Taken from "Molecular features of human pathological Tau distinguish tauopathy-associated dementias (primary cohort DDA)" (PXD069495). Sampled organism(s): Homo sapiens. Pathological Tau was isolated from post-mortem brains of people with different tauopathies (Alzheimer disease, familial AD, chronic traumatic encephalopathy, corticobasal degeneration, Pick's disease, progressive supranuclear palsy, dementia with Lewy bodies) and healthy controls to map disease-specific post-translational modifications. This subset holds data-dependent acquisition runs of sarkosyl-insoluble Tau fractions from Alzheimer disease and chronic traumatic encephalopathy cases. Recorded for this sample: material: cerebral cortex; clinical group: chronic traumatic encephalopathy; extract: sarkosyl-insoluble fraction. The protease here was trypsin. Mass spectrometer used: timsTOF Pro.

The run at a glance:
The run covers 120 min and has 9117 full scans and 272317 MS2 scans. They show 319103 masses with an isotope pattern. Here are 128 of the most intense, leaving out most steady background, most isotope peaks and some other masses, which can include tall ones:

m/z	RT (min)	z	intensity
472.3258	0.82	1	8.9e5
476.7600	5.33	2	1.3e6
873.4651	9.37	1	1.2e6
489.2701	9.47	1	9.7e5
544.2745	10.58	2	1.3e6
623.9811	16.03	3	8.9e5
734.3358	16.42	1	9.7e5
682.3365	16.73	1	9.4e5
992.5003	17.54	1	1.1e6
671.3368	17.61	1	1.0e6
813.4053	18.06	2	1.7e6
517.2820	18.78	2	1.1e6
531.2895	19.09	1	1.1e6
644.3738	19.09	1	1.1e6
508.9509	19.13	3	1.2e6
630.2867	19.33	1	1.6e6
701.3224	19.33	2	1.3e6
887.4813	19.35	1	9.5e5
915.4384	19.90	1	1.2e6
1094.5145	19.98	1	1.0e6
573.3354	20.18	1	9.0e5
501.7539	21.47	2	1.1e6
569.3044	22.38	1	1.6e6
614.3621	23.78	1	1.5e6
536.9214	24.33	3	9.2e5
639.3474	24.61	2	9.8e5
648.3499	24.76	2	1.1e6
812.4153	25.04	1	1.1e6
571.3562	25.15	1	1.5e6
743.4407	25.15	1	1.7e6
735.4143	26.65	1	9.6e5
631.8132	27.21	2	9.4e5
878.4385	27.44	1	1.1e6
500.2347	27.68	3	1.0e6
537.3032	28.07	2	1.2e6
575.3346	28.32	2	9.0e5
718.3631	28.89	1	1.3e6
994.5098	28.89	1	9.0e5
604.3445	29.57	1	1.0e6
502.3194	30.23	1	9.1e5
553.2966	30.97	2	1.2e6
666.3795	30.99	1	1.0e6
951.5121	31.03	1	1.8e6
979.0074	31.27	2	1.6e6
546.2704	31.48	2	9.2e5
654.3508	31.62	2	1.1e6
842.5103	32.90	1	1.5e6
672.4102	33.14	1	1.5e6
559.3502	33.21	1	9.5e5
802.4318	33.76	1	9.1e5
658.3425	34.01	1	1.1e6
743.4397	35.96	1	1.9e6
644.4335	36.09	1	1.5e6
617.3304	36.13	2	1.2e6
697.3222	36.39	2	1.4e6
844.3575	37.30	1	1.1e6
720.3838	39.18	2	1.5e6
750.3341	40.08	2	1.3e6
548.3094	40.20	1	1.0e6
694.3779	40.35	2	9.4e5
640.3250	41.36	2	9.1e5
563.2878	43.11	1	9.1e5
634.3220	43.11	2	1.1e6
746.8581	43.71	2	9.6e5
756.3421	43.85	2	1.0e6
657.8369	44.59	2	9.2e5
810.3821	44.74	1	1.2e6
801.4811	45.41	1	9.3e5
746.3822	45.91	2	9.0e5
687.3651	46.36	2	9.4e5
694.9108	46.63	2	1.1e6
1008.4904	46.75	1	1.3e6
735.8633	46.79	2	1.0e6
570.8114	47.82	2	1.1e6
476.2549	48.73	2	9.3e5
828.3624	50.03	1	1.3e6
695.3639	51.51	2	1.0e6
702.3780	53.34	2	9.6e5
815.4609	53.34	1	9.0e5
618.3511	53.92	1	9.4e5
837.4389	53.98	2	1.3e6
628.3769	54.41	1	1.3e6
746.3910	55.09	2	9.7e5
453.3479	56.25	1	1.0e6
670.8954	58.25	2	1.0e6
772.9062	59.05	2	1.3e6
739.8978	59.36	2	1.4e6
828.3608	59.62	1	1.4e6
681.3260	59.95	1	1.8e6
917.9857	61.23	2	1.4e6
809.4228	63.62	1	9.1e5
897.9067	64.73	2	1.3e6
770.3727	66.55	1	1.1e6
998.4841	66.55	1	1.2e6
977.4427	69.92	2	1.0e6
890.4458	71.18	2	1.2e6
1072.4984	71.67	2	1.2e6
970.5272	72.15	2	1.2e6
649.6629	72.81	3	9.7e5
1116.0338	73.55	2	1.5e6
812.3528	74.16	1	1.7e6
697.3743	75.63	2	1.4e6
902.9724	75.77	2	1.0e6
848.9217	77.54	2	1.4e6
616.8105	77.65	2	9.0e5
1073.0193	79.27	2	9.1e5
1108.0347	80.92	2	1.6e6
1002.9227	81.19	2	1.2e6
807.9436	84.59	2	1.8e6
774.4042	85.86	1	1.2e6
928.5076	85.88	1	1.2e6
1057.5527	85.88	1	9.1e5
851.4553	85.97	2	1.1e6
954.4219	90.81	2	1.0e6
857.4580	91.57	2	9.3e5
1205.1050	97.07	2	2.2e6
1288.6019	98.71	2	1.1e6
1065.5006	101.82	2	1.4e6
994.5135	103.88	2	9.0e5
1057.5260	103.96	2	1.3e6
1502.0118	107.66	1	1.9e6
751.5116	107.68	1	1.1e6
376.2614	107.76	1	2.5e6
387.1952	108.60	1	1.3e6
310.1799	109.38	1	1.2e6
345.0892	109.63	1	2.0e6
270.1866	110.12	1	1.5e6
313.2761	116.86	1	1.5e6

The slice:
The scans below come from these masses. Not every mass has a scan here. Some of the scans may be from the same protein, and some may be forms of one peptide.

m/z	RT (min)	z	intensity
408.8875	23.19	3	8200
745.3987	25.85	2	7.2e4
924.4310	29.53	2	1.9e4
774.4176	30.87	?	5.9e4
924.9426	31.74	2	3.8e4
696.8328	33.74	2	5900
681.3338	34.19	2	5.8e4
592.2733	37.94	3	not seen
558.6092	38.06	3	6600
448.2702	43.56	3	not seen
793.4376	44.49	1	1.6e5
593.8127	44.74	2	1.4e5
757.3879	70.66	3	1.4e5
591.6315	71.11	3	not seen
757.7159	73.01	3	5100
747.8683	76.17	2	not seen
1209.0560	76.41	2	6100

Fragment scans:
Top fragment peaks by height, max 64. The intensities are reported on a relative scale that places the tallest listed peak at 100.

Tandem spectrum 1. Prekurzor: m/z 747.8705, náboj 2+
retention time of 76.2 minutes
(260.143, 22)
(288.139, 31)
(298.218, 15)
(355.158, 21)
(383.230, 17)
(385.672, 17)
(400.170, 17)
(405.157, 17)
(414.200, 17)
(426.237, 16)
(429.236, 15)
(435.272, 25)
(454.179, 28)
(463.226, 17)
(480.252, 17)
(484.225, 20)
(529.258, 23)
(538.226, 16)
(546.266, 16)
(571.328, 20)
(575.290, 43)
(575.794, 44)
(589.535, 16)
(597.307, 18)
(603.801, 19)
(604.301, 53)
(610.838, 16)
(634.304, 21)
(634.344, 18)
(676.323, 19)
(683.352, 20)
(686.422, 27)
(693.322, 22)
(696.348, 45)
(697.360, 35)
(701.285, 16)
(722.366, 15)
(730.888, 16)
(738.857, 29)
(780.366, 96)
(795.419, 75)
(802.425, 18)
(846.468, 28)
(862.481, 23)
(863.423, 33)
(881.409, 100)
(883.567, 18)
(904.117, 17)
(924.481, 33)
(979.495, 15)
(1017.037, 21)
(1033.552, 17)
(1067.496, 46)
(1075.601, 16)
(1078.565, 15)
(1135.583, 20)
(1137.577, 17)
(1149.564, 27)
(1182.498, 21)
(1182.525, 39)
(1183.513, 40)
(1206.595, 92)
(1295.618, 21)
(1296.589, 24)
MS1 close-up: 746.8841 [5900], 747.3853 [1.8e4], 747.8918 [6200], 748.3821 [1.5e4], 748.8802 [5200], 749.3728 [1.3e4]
Ion assignments: 435.27 -> y3; 696.35 -> y5; 795.42 -> y6; 1149.56 -> y9; 575.29 -> y9^2+; 1206.60 -> y10; 603.80 -> y10^2+; 780.37 -> b7-H2O; 260.14 -> a2; 738.86 -> precursor-NH3^2+; 575.79 -> y9^2+ isotope; 604.30 -> y10^2+ isotope
Plausible peptides:
1. TWGPEQVC(pam)SFLR as its M+1 isotope - likely, 75%
2. none of these - unlikely, 25%
From: Deoxynucleoside triphosphate triphosphohydrolase SAMHD1 (SAMHD1, Q9Y3Z3), if the peptide is right

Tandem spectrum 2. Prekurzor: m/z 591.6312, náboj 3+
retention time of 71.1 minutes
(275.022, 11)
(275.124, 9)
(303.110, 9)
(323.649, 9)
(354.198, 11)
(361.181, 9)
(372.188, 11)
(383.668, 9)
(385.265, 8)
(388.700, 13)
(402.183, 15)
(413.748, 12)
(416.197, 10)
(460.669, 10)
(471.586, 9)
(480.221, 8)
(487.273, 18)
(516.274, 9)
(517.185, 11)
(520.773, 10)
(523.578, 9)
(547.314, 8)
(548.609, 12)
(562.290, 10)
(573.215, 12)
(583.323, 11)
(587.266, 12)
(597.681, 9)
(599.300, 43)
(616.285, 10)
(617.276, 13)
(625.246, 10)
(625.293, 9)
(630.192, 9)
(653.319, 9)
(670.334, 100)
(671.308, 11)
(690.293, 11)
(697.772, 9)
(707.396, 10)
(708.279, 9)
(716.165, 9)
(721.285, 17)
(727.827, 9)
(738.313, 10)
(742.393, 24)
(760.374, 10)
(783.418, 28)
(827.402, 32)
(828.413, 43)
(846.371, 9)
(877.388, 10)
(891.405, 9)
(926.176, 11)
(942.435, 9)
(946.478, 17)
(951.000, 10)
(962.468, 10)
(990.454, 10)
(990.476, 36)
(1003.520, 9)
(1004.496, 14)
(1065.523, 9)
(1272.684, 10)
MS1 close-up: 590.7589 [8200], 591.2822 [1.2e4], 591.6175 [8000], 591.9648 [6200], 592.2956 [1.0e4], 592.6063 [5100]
Ion assignments: 599.30 -> y5; 670.33 -> y6; 783.42 -> y7; 946.48 -> y8; 1003.52 -> y9; 1272.68 -> y12; 671.31 -> b6; 827.40 -> b8; 990.48 -> b9; 962.47 -> a9; 303.11 -> AGC(pam) internal; 416.20 -> LAGC(pam) internal
Plausible peptides:
1. FEHSLGVGYLAGC(pam)LVH - probable, 90%
From: Deoxynucleoside triphosphate triphosphohydrolase SAMHD1 (SAMHD1, Q9Y3Z3)

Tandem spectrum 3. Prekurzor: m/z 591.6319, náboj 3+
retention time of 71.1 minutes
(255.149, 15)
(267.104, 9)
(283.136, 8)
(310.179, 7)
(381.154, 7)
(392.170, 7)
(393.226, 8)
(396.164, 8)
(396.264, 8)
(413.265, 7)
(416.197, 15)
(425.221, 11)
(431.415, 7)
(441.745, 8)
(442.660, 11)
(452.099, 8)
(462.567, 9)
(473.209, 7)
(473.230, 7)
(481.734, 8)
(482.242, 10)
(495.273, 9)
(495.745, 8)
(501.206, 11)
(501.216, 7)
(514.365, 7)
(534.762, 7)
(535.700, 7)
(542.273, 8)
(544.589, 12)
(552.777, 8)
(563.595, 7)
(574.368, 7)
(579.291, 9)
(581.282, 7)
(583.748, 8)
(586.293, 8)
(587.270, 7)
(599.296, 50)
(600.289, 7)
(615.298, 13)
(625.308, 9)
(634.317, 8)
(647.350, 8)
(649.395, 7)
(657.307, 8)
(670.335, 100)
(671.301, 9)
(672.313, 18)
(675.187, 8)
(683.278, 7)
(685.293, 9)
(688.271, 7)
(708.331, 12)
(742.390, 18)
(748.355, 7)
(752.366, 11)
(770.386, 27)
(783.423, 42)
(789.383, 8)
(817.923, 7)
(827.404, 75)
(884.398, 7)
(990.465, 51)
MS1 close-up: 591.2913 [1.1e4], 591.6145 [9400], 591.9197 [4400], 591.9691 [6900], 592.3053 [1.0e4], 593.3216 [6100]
Same precursor as scan 2 and at about the same time. Recurring here: scan 2's b8, b9, y5, y6 and y7.
Ion assignments: 255.15 -> y2; 542.27 -> y4; 599.30 -> y5; 670.34 -> y6; 783.42 -> y7; 501.21 -> b4; 770.39 -> b7; 827.40 -> b8; 990.47 -> b9; 495.75 -> b9^2+; 396.16 -> b3-H2O; 752.37 -> b7-H2O; 742.39 -> a7; 416.20 -> LAGC(pam) internal
Plausible peptides:
1. FEHSLGVGYLAGC(pam)LVH - confident, 99%
From: Deoxynucleoside triphosphate triphosphohydrolase SAMHD1 (SAMHD1, Q9Y3Z3)

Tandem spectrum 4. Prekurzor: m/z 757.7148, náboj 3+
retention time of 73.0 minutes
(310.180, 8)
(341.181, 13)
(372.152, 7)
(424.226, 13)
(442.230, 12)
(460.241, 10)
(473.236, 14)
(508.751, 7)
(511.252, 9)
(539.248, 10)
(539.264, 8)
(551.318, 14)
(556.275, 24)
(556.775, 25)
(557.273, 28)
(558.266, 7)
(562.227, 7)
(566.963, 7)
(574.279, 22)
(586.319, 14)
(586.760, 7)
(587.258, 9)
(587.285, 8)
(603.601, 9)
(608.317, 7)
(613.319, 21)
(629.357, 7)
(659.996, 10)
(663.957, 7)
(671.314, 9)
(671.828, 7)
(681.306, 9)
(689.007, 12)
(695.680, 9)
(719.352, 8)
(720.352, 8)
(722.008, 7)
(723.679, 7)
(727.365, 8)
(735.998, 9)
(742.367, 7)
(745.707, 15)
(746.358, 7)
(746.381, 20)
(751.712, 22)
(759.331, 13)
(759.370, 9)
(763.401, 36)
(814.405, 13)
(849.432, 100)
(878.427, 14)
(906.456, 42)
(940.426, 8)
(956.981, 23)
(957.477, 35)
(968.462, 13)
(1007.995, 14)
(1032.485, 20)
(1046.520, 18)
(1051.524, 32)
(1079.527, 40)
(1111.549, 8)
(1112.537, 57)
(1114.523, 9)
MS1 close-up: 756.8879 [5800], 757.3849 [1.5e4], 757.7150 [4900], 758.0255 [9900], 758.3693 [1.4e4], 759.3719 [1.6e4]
Ion assignments: 310.18 -> y2; 551.32 -> y5; 763.40 -> y7; 878.43 -> y8; 1112.54 -> y10; 556.78 -> y10^2+; 613.32 -> y11^2+; 727.37 -> y13^2+; 849.43 -> y15^2+; 906.46 -> y16^2+; 956.98 -> y17^2+; 1079.53 -> y20^2+; 460.24 -> b5; 574.28 -> b6; 1046.52 -> b10; 746.38 -> y7-NH3; 341.18 -> b4-H2O; 442.23 -> b5-H2O; 556.28 -> b6-H2O; 746.36 -> b14-NH3^2+; 751.71 -> precursor-H2O^3+; 562.23 -> PHDPN(deam) internal; 557.27 -> y10^2+ isotope; 957.48 -> y17^2+ isotope
Plausible peptides:
1. IGSTTNPFLDIPHDPN(deam)AAVYK - probable, 95%
From: PH and SEC7 domain-containing protein 3 (PSD3, Q9NYI0)

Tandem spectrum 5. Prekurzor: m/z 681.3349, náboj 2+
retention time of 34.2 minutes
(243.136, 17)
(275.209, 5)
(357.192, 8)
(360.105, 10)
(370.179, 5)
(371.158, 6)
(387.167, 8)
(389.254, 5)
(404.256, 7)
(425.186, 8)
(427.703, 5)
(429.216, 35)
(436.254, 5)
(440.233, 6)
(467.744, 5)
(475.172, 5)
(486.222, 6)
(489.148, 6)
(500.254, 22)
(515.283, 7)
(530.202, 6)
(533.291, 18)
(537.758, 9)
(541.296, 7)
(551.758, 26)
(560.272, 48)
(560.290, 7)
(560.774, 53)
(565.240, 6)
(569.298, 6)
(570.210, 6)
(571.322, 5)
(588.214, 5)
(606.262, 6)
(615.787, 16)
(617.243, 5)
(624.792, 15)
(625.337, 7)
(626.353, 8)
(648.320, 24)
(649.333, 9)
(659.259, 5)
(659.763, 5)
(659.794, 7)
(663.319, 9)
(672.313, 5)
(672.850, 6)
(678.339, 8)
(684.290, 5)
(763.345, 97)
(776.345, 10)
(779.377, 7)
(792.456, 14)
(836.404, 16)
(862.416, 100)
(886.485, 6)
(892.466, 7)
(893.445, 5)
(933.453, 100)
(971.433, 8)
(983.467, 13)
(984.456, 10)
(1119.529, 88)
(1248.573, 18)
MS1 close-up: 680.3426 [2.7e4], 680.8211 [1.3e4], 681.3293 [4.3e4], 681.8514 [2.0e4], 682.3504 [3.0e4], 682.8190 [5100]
Ion assignments: 275.21 -> y2; 404.26 -> y3; 533.29 -> y4; 648.32 -> y5; 763.35 -> y6; 862.42 -> y7; 933.45 -> y8; 1119.53 -> y9; 560.27 -> y9^2+; 1248.57 -> y10; 624.79 -> y10^2+; 243.14 -> b2; 429.22 -> b3; 500.25 -> b4; 515.28 -> y4-H2O; 551.76 -> y9-NH3^2+; 615.79 -> y10-H2O^2+; 357.19 -> WAV internal; 360.11 -> DDE internal; 387.17 -> EWA internal; 489.15 -> DDEE internal; 560.77 -> y9^2+ isotope
Plausible peptides:
1. LEWAVDDEEKK - confident, 99%
From: PH and SEC7 domain-containing protein 3 (PSD3, Q9NYI0)

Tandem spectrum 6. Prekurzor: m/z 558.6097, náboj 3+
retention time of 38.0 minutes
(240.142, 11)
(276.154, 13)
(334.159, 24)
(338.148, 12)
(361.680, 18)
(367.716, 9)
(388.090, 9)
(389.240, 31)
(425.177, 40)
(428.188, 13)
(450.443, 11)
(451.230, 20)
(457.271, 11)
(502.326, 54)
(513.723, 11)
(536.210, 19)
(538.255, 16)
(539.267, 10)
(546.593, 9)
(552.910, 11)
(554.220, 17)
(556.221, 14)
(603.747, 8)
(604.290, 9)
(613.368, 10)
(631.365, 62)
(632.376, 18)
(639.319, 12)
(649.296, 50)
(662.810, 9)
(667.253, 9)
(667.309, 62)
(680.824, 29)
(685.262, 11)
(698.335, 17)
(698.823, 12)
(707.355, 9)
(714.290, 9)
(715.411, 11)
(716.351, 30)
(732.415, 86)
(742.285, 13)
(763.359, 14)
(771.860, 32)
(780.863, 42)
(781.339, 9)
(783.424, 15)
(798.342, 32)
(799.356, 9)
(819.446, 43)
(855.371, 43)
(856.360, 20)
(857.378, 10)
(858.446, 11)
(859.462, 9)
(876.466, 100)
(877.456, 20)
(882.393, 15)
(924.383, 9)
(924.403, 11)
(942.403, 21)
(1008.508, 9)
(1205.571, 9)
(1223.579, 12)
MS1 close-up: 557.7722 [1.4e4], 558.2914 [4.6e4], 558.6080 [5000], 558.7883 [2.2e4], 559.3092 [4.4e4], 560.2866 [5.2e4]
Ion assignments: 276.15 -> y2; 389.24 -> y3; 502.33 -> y4; 631.37 -> y5; 732.42 -> y6; 819.45 -> y7; 876.47 -> y8; 1223.58 -> y11; 680.82 -> y12^2+; 716.35 -> y13^2+; 780.86 -> y14^2+; 451.23 -> b4; 538.26 -> b5; 667.31 -> b6; 334.16 -> b6^2+; 798.34 -> b7; 855.37 -> b8; 428.19 -> b8^2+; 942.40 -> b9; 858.45 -> y8-H2O; 1205.57 -> y11-H2O; 771.86 -> y14-H2O^2+; 649.30 -> b6-H2O; 924.38 -> b9-H2O; 338.15 -> EAH internal; 425.18 -> EAHS internal
Plausible peptides:
1. LEAHSEMGSTEILEK - confident, 99%
From: PH and SEC7 domain-containing protein 3 (PSD3, Q9NYI0)

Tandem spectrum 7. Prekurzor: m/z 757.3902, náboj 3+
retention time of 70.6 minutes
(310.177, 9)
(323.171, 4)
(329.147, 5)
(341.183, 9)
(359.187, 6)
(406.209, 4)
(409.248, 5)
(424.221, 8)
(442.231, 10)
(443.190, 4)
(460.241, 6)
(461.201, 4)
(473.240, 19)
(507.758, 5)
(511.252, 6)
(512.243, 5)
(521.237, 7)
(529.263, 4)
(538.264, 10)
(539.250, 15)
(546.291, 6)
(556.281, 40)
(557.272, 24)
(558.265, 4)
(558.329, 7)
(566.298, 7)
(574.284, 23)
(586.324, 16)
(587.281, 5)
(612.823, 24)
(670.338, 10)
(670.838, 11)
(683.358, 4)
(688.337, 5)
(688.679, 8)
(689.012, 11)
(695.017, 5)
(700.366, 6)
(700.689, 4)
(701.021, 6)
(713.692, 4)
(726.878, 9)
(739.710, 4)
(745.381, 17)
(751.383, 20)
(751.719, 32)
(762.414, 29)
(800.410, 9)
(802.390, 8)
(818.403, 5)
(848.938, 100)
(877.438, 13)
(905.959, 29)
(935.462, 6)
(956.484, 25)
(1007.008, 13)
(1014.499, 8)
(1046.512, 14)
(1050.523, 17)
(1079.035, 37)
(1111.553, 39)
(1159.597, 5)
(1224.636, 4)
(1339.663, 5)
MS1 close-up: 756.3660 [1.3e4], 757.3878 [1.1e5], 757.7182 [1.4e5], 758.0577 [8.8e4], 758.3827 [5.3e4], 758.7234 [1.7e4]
Relative to scan 4, the neutral mass is about 0.97 Da lighter. Shared peaks include that scan's b5, b6, b10 and y2. Moved by the same mass, divided by the ion's charge: that scan's y7 to 762.41, y8 to 877.44, y10 to 1111.55, y10^2+ to 556.28, y11^2+ to 612.82.
Ion assignments: 310.18 -> y2; 409.25 -> y3; 762.41 -> y7; 877.44 -> y8; 1014.50 -> y9; 507.76 -> y9^2+; 1111.55 -> y10; 556.28 -> y10^2+; 1224.64 -> y11; 612.82 -> y11^2+; 1339.66 -> y12; 670.34 -> y12^2+; 726.88 -> y13^2+; 800.41 -> y14^2+; 848.94 -> y15^2+; 905.96 -> y16^2+; 956.48 -> y17^2+; 1007.01 -> y18^2+; 1050.52 -> y19^2+; 700.69 -> y19^3+; 1079.04 -> y20^2+; 460.24 -> b5; 574.28 -> b6; 818.40 -> b8; 1046.51 -> b10; 1159.60 -> b11; 745.38 -> y7-NH3; 341.18 -> b4-H2O; 442.23 -> b5-H2O; 546.29 -> a6; 751.38 -> precursor-H2O^3+; 473.24 -> PFLD internal; 586.32 -> PFLDI internal; 670.84 -> y12^2+ isotope; 701.02 -> y19^3+ isotope; 751.72 -> precursor-H2O^3+ isotope
Plausible peptides:
1. IGSTTNPFLDIPHDPNAAVYK - confident, 99%
From: PH and SEC7 domain-containing protein 3 (PSD3, Q9NYI0)

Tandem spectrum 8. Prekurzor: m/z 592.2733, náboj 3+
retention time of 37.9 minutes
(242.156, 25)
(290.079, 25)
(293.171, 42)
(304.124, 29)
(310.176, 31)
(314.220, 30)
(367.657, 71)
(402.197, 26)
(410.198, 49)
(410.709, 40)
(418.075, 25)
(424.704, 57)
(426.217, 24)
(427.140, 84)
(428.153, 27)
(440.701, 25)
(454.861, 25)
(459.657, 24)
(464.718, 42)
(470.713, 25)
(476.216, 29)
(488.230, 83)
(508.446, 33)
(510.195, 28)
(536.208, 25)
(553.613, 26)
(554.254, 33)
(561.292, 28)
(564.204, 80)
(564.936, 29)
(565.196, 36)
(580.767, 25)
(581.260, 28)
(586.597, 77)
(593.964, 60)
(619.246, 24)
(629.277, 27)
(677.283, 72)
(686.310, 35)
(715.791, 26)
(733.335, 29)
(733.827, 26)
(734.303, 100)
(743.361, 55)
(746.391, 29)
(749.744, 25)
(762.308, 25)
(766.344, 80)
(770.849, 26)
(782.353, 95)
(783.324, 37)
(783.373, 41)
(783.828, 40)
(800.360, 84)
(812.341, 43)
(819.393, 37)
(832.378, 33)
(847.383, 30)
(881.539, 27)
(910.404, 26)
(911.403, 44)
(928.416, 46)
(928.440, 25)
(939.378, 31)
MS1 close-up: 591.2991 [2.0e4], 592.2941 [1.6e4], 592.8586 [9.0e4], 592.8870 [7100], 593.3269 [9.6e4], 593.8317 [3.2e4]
Ion assignments: 310.18 -> y2; 686.31 -> y5; 800.36 -> y6; 928.42 -> y7; 464.72 -> y7^2+; 743.36 -> y12^2+; 290.08 -> b2; 427.14 -> b3; 564.20 -> b4; 677.28 -> b5; 734.30 -> b6; 367.66 -> b6^2+; 847.38 -> b7; 488.23 -> b8^2+; 554.25 -> y4-H2O; 782.35 -> y6-H2O; 783.32 -> y6-NH3; 910.40 -> y7-H2O; 911.40 -> y7-NH3; 536.21 -> a4; 819.39 -> a7; 586.60 -> precursor-NH3^3+
Plausible peptides:
1. DC(pam)HHLGIQNNFDYK - confident, 99%
From: Deoxynucleoside triphosphate triphosphohydrolase SAMHD1 (SAMHD1, Q9Y3Z3)

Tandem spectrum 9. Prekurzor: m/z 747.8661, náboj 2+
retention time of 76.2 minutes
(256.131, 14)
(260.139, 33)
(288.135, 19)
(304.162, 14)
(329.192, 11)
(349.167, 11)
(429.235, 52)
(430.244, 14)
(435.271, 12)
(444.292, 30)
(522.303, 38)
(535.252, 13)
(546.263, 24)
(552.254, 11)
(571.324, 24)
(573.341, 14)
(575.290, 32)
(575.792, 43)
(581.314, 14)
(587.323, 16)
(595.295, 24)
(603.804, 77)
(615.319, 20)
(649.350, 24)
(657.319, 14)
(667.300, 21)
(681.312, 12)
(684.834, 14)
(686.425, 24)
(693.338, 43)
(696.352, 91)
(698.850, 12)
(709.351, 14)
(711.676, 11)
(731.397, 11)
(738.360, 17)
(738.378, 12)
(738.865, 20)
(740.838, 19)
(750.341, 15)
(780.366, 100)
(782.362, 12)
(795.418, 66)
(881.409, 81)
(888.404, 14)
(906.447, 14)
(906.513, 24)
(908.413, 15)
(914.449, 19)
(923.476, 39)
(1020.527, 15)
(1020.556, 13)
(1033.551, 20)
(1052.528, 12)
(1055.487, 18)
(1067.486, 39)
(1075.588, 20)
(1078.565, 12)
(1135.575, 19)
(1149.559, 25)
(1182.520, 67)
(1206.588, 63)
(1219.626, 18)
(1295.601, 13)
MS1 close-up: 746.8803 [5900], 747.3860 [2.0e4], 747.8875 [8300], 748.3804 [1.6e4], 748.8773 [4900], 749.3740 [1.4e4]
Ion assignments: 435.27 -> y3; 522.30 -> y4; 696.35 -> y5; 795.42 -> y6; 923.48 -> y7; 1052.53 -> y8; 1149.56 -> y9; 575.29 -> y9^2+; 1206.59 -> y10; 603.80 -> y10^2+; 288.14 -> b2; 906.45 -> y7-NH3; 595.30 -> y10-NH3^2+; 780.37 -> b7-H2O; 260.14 -> a2; 738.36 -> precursor-H2O^2+; 575.79 -> y9^2+ isotope; 738.87 -> precursor-H2O^2+ isotope
Plausible peptides:
1. TWGPEQVC(pam)SFLR as its M+1 isotope - confident, 99%
From: Deoxynucleoside triphosphate triphosphohydrolase SAMHD1 (SAMHD1, Q9Y3Z3)

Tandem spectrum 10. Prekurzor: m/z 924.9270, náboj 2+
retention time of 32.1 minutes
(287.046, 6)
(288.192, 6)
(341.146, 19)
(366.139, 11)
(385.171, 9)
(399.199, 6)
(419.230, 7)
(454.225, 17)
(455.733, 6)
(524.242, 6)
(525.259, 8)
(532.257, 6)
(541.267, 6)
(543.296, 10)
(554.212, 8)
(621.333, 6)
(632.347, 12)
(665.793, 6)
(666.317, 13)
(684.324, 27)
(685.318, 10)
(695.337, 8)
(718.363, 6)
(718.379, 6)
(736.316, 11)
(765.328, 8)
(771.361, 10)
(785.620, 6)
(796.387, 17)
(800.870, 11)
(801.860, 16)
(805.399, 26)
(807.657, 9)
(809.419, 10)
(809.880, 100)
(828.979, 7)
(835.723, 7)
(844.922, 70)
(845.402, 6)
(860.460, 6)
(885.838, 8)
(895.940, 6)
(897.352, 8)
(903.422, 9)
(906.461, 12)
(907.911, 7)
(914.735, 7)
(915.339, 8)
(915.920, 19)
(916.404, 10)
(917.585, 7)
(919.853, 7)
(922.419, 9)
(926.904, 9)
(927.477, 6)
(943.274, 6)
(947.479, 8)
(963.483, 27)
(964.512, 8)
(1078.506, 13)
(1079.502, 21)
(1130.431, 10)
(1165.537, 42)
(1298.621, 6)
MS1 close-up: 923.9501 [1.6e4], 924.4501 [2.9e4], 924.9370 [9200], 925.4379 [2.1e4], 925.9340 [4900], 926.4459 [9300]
Ion assignments: 718.38 -> y7; 805.40 -> y8; 906.46 -> y9; 963.48 -> y10; 1078.51 -> y11; 1165.54 -> y12; 809.88 -> y16^2+; 684.32 -> b6; 771.36 -> b7; 800.87 -> y16-H2O^2+; 554.21 -> b5-NH3; 666.32 -> b6-H2O; 915.92 -> precursor-H2O^2+; 916.40 -> precursor-NH3^2+; 341.15 -> PEN internal; 541.27 -> PENLS internal
Plausible peptides:
1. ETPENLSN(deam)GTSSNVEAAK - probable, 90%
From: PH and SEC7 domain-containing protein 3 (PSD3, Q9NYI0)

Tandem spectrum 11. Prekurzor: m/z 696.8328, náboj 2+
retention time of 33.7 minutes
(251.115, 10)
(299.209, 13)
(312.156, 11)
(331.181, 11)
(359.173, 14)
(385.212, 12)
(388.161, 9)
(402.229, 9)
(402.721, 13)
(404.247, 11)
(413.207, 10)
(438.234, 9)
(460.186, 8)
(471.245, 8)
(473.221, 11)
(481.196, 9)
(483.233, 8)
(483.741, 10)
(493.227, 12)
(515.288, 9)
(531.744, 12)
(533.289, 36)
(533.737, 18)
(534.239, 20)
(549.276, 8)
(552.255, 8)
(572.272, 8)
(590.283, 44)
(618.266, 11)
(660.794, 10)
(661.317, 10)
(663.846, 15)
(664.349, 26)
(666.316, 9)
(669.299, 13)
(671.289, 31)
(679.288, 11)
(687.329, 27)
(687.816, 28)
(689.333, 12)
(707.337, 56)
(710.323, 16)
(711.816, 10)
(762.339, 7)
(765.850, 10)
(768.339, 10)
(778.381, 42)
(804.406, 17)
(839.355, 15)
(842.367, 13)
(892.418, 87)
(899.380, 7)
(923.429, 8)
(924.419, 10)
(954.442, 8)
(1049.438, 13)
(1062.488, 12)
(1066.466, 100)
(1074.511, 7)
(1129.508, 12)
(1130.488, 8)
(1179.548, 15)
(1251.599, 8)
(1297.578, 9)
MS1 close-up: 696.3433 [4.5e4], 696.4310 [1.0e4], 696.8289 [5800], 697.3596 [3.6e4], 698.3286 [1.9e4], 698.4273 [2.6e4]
Ion assignments: 404.25 -> y4; 533.29 -> y5; 707.34 -> y6; 778.38 -> y7; 892.42 -> y8; 1066.47 -> y9; 533.74 -> y9^2+; 1179.55 -> y10; 590.28 -> y10^2+; 661.32 -> y12^2+; 515.29 -> y5-H2O; 689.33 -> y6-H2O; 1049.44 -> y9-NH3; 483.23 -> b5-H2O; 669.30 -> b7-NH3; 842.37 -> b8-H2O; 359.17 -> ALC(pam) internal; 473.22 -> ALC(pam)N internal; 534.24 -> y9^2+ isotope
Plausible peptides:
1. AAALC(pam)NAC(pam)ELSGK - confident, 99%
From: Trafficking protein particle complex subunit 11 (TRAPPC11, Q7Z392)

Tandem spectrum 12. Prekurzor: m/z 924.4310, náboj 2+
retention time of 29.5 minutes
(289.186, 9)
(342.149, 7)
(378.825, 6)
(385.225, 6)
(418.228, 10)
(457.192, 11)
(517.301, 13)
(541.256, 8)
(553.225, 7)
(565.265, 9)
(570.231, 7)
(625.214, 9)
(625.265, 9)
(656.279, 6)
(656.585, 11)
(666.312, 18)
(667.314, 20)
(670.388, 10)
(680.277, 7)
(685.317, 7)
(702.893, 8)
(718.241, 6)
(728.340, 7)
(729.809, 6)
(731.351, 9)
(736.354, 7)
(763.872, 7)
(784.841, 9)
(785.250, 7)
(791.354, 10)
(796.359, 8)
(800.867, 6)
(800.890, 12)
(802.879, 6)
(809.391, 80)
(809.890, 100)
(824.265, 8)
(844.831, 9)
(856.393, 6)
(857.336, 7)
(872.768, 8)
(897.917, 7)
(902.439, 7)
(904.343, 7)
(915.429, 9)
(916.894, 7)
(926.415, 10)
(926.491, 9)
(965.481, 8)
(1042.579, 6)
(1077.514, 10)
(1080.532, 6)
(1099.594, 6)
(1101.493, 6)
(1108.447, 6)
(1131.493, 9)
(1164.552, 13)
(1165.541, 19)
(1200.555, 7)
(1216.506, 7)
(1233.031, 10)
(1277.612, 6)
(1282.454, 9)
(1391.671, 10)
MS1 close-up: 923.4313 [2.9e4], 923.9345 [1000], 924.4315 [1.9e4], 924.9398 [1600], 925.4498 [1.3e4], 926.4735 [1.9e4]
Compared with scan 10, the neutral mass is about 0.99 Da lighter. Moved by the same mass, divided by the ion's charge: scan 10's y11 to 1077.51, y12 to 1164.55, y16^2+ to 809.39.
Ion assignments: 289.19 -> y3; 418.23 -> y4; 517.30 -> y5; 1077.51 -> y11; 1164.55 -> y12; 1391.67 -> y14; 809.39 -> y16^2+; 457.19 -> b4; 800.87 -> y16-NH3^2+; 553.23 -> b5-H2O; 666.31 -> b6-H2O; 915.43 -> precursor-H2O^2+; 809.89 -> y16^2+ isotope
Plausible peptides:
1. ETPENLSNGTSSNVEAAK - probable, 90%
From: PH and SEC7 domain-containing protein 3 (PSD3, Q9NYI0)

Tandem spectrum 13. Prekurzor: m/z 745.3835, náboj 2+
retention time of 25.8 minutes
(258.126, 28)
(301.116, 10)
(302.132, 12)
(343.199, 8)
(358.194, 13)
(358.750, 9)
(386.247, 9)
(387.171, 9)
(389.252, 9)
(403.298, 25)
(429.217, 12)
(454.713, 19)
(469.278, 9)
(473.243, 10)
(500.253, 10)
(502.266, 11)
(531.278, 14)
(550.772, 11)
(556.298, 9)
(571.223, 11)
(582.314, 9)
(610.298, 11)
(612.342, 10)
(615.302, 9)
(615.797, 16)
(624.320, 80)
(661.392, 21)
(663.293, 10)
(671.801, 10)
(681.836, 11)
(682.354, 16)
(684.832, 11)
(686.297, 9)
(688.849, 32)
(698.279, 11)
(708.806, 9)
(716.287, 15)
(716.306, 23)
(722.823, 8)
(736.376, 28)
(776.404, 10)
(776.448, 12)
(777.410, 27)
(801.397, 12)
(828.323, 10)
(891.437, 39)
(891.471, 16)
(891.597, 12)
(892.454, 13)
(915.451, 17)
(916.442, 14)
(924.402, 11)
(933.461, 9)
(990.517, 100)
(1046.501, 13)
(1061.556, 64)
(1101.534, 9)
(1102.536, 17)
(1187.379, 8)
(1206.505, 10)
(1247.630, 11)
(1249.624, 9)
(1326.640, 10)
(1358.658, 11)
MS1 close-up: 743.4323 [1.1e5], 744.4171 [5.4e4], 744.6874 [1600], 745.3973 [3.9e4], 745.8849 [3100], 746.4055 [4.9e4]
Against scan 5, this peptide measures about 128.10 Da heavier. Recurring here: that scan's b3 and b4. Moved by the same mass: that scan's y2 to 403.30 (y3 here), y4 to 661.39 (y5 here), y5 to 776.40 (y6 here), y6 to 891.44 (y7 here), y7 to 990.52 (y8 here).
Ion assignments: 403.30 -> y3; 661.39 -> y5; 776.40 -> y6; 891.44 -> y7; 990.52 -> y8; 1061.56 -> y9; 531.28 -> y9^2+; 1247.63 -> y10; 624.32 -> y10^2+; 688.85 -> y11^2+; 429.22 -> b3; 500.25 -> b4; 615.30 -> y10-H2O^2+; 615.80 -> y10-NH3^2+; 1358.66 -> y11-H2O; 1326.64 -> b11-NH3; 736.38 -> precursor-H2O^2+; 258.13 -> WA internal; 387.17 -> EWA internal
Plausible peptides:
1. LEWAVDDEEKKK - confident, 99%
From: PH and SEC7 domain-containing protein 3 (PSD3, Q9NYI0)

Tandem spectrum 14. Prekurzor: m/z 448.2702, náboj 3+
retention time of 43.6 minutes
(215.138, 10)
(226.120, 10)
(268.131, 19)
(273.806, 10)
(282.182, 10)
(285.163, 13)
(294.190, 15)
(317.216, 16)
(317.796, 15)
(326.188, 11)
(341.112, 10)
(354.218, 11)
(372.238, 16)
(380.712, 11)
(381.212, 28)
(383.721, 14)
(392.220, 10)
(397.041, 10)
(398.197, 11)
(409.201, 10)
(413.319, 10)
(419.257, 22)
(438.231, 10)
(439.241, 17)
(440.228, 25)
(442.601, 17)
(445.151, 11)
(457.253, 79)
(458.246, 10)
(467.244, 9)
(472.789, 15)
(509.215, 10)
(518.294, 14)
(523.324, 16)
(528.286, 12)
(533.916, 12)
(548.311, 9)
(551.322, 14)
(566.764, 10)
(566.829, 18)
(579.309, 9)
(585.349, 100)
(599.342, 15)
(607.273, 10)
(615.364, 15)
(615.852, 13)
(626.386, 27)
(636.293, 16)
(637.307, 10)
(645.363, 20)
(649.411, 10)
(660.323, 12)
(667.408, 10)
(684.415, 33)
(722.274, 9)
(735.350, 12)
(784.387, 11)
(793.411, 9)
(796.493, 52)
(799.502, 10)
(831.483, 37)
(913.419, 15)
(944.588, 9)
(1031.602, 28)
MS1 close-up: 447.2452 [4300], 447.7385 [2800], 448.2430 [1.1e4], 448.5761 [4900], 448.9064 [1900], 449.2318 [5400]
Ion assignments: 457.25 -> y4; 585.35 -> y5; 684.42 -> y6; 831.48 -> y7; 472.79 -> y8^2+; 1031.60 -> y9; 566.83 -> y10^2+; 439.24 -> y4-H2O; 440.23 -> y4-NH3; 381.21 -> b4-H2O; 645.36 -> PTSIFV internal
Plausible peptides:
1. IPTSIFVKPQGR - confident, 99%
From: Trafficking protein particle complex subunit 11 (TRAPPC11, Q7Z392)

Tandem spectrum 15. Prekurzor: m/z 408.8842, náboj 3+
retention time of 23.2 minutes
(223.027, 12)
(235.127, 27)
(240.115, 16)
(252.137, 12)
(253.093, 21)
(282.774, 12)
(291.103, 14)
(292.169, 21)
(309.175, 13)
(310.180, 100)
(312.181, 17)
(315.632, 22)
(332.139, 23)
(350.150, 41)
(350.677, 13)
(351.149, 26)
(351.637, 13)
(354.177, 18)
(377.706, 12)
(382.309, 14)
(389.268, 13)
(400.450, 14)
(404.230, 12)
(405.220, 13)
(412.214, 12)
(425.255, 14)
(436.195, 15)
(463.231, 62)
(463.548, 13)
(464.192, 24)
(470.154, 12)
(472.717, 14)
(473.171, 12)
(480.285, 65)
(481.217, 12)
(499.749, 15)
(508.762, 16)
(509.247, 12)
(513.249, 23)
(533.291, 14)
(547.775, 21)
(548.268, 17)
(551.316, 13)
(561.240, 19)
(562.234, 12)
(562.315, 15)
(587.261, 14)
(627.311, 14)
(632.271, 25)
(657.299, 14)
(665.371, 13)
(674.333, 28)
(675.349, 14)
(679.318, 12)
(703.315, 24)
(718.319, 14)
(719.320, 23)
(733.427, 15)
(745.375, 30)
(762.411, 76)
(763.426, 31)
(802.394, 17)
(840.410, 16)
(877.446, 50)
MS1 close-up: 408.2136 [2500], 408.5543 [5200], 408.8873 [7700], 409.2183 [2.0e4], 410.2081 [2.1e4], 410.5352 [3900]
Relative to scan 7, the neutral mass is about 1045.52 Da lighter. Recurring here: scan 7's y2, y7 and y8.
Ion assignments: 310.18 -> y2; 480.29 -> y4; 551.32 -> y5; 665.37 -> y6; 762.41 -> y7; 877.45 -> y8; 463.23 -> b4; 674.33 -> b6; 745.38 -> b7; 292.17 -> y2-H2O; 547.78 -> y10-NH3^2+; 657.30 -> b6-NH3; 350.15 -> PHD internal; 464.19 -> HDPN internal
Plausible peptides:
1. IPHDPNAAVYK - confident, 99%
From: PH and SEC7 domain-containing protein 3 (PSD3, Q9NYI0)

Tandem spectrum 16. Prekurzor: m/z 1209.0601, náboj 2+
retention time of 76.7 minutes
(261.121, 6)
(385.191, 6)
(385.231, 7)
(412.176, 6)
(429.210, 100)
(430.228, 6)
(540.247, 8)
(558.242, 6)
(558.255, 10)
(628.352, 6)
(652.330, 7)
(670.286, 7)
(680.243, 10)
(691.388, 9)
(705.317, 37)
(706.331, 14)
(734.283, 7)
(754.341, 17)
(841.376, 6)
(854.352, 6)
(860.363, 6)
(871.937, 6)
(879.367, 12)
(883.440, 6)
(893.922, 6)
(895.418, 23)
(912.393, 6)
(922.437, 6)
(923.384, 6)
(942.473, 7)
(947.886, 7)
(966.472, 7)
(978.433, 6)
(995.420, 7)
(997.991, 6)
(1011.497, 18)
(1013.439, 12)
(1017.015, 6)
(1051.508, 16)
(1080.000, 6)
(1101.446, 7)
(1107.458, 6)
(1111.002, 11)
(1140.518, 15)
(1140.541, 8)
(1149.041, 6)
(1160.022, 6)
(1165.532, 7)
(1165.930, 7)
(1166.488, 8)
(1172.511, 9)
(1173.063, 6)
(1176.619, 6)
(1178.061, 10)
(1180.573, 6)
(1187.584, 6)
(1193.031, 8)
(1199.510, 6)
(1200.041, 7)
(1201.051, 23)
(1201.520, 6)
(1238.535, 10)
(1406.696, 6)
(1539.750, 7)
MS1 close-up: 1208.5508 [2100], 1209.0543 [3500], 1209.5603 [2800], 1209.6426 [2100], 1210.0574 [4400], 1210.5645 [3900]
Ion assignments: 652.33 -> y6; 895.42 -> y8; 1051.51 -> y10; 1406.70 -> y13; 997.99 -> y18^2+; 680.24 -> b5; 1238.54 -> b10; 1107.46 -> b9-H2O; 1200.04 -> precursor-H2O^2+
Plausible peptides:
1. M(ox)TC(pam)QEFIANLQGVNEGVDFSK - probable, 90%
From: PH and SEC7 domain-containing protein 3 (PSD3, Q9NYI0)

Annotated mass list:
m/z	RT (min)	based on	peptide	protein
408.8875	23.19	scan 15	IPHDPNAAVYK	PSD3
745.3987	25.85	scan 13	LEWAVDDEEKKK	PSD3
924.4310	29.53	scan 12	ETPENLSNGTSSNVEAAK	PSD3
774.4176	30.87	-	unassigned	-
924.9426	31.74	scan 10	ETPENLSN(deam)GTSSNVEAAK	PSD3
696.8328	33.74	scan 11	AAALC(pam)NAC(pam)ELSGK	TRAPPC11
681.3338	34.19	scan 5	LEWAVDDEEKK	PSD3
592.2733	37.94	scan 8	DC(pam)HHLGIQNNFDYK	SAMHD1
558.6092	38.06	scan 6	LEAHSEMGSTEILEK	PSD3
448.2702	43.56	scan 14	IPTSIFVKPQGR	TRAPPC11
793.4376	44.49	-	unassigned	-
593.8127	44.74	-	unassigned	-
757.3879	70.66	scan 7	IGSTTNPFLDIPHDPNAAVYK	PSD3
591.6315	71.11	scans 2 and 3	FEHSLGVGYLAGC(pam)LVH	SAMHD1
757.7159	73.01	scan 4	IGSTTNPFLDIPHDPN(deam)AAVYK	PSD3
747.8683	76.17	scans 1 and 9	TWGPEQVC(pam)SFLR as its M+1 isotope	SAMHD1
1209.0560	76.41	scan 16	M(ox)TC(pam)QEFIANLQGVNEGVDFSK	PSD3

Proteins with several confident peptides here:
- Scans 2, 3, 8 and 9: 3 peptides of Deoxynucleoside triphosphate triphosphohydrolase SAMHD1 (SAMHD1, Q9Y3Z3). These scans cover residues 44-55, 165-180 and 319-332 of its 626 residues. Scan 1 may belong here too.
- Scans 4, 5, 6, 7, 10, 12, 13, 15 and 16: 7 peptides of PH and SEC7 domain-containing protein 3 (PSD3, Q9NYI0). These scans cover residues 554-586, 701-721, 736-747 and 768-788 of its 1048 residues.
- Scans 11 and 14: 2 peptides of Trafficking protein particle complex subunit 11 (TRAPPC11, Q7Z392). These scans cover residues 158-170 and 1112-1123 of its 1133 residues.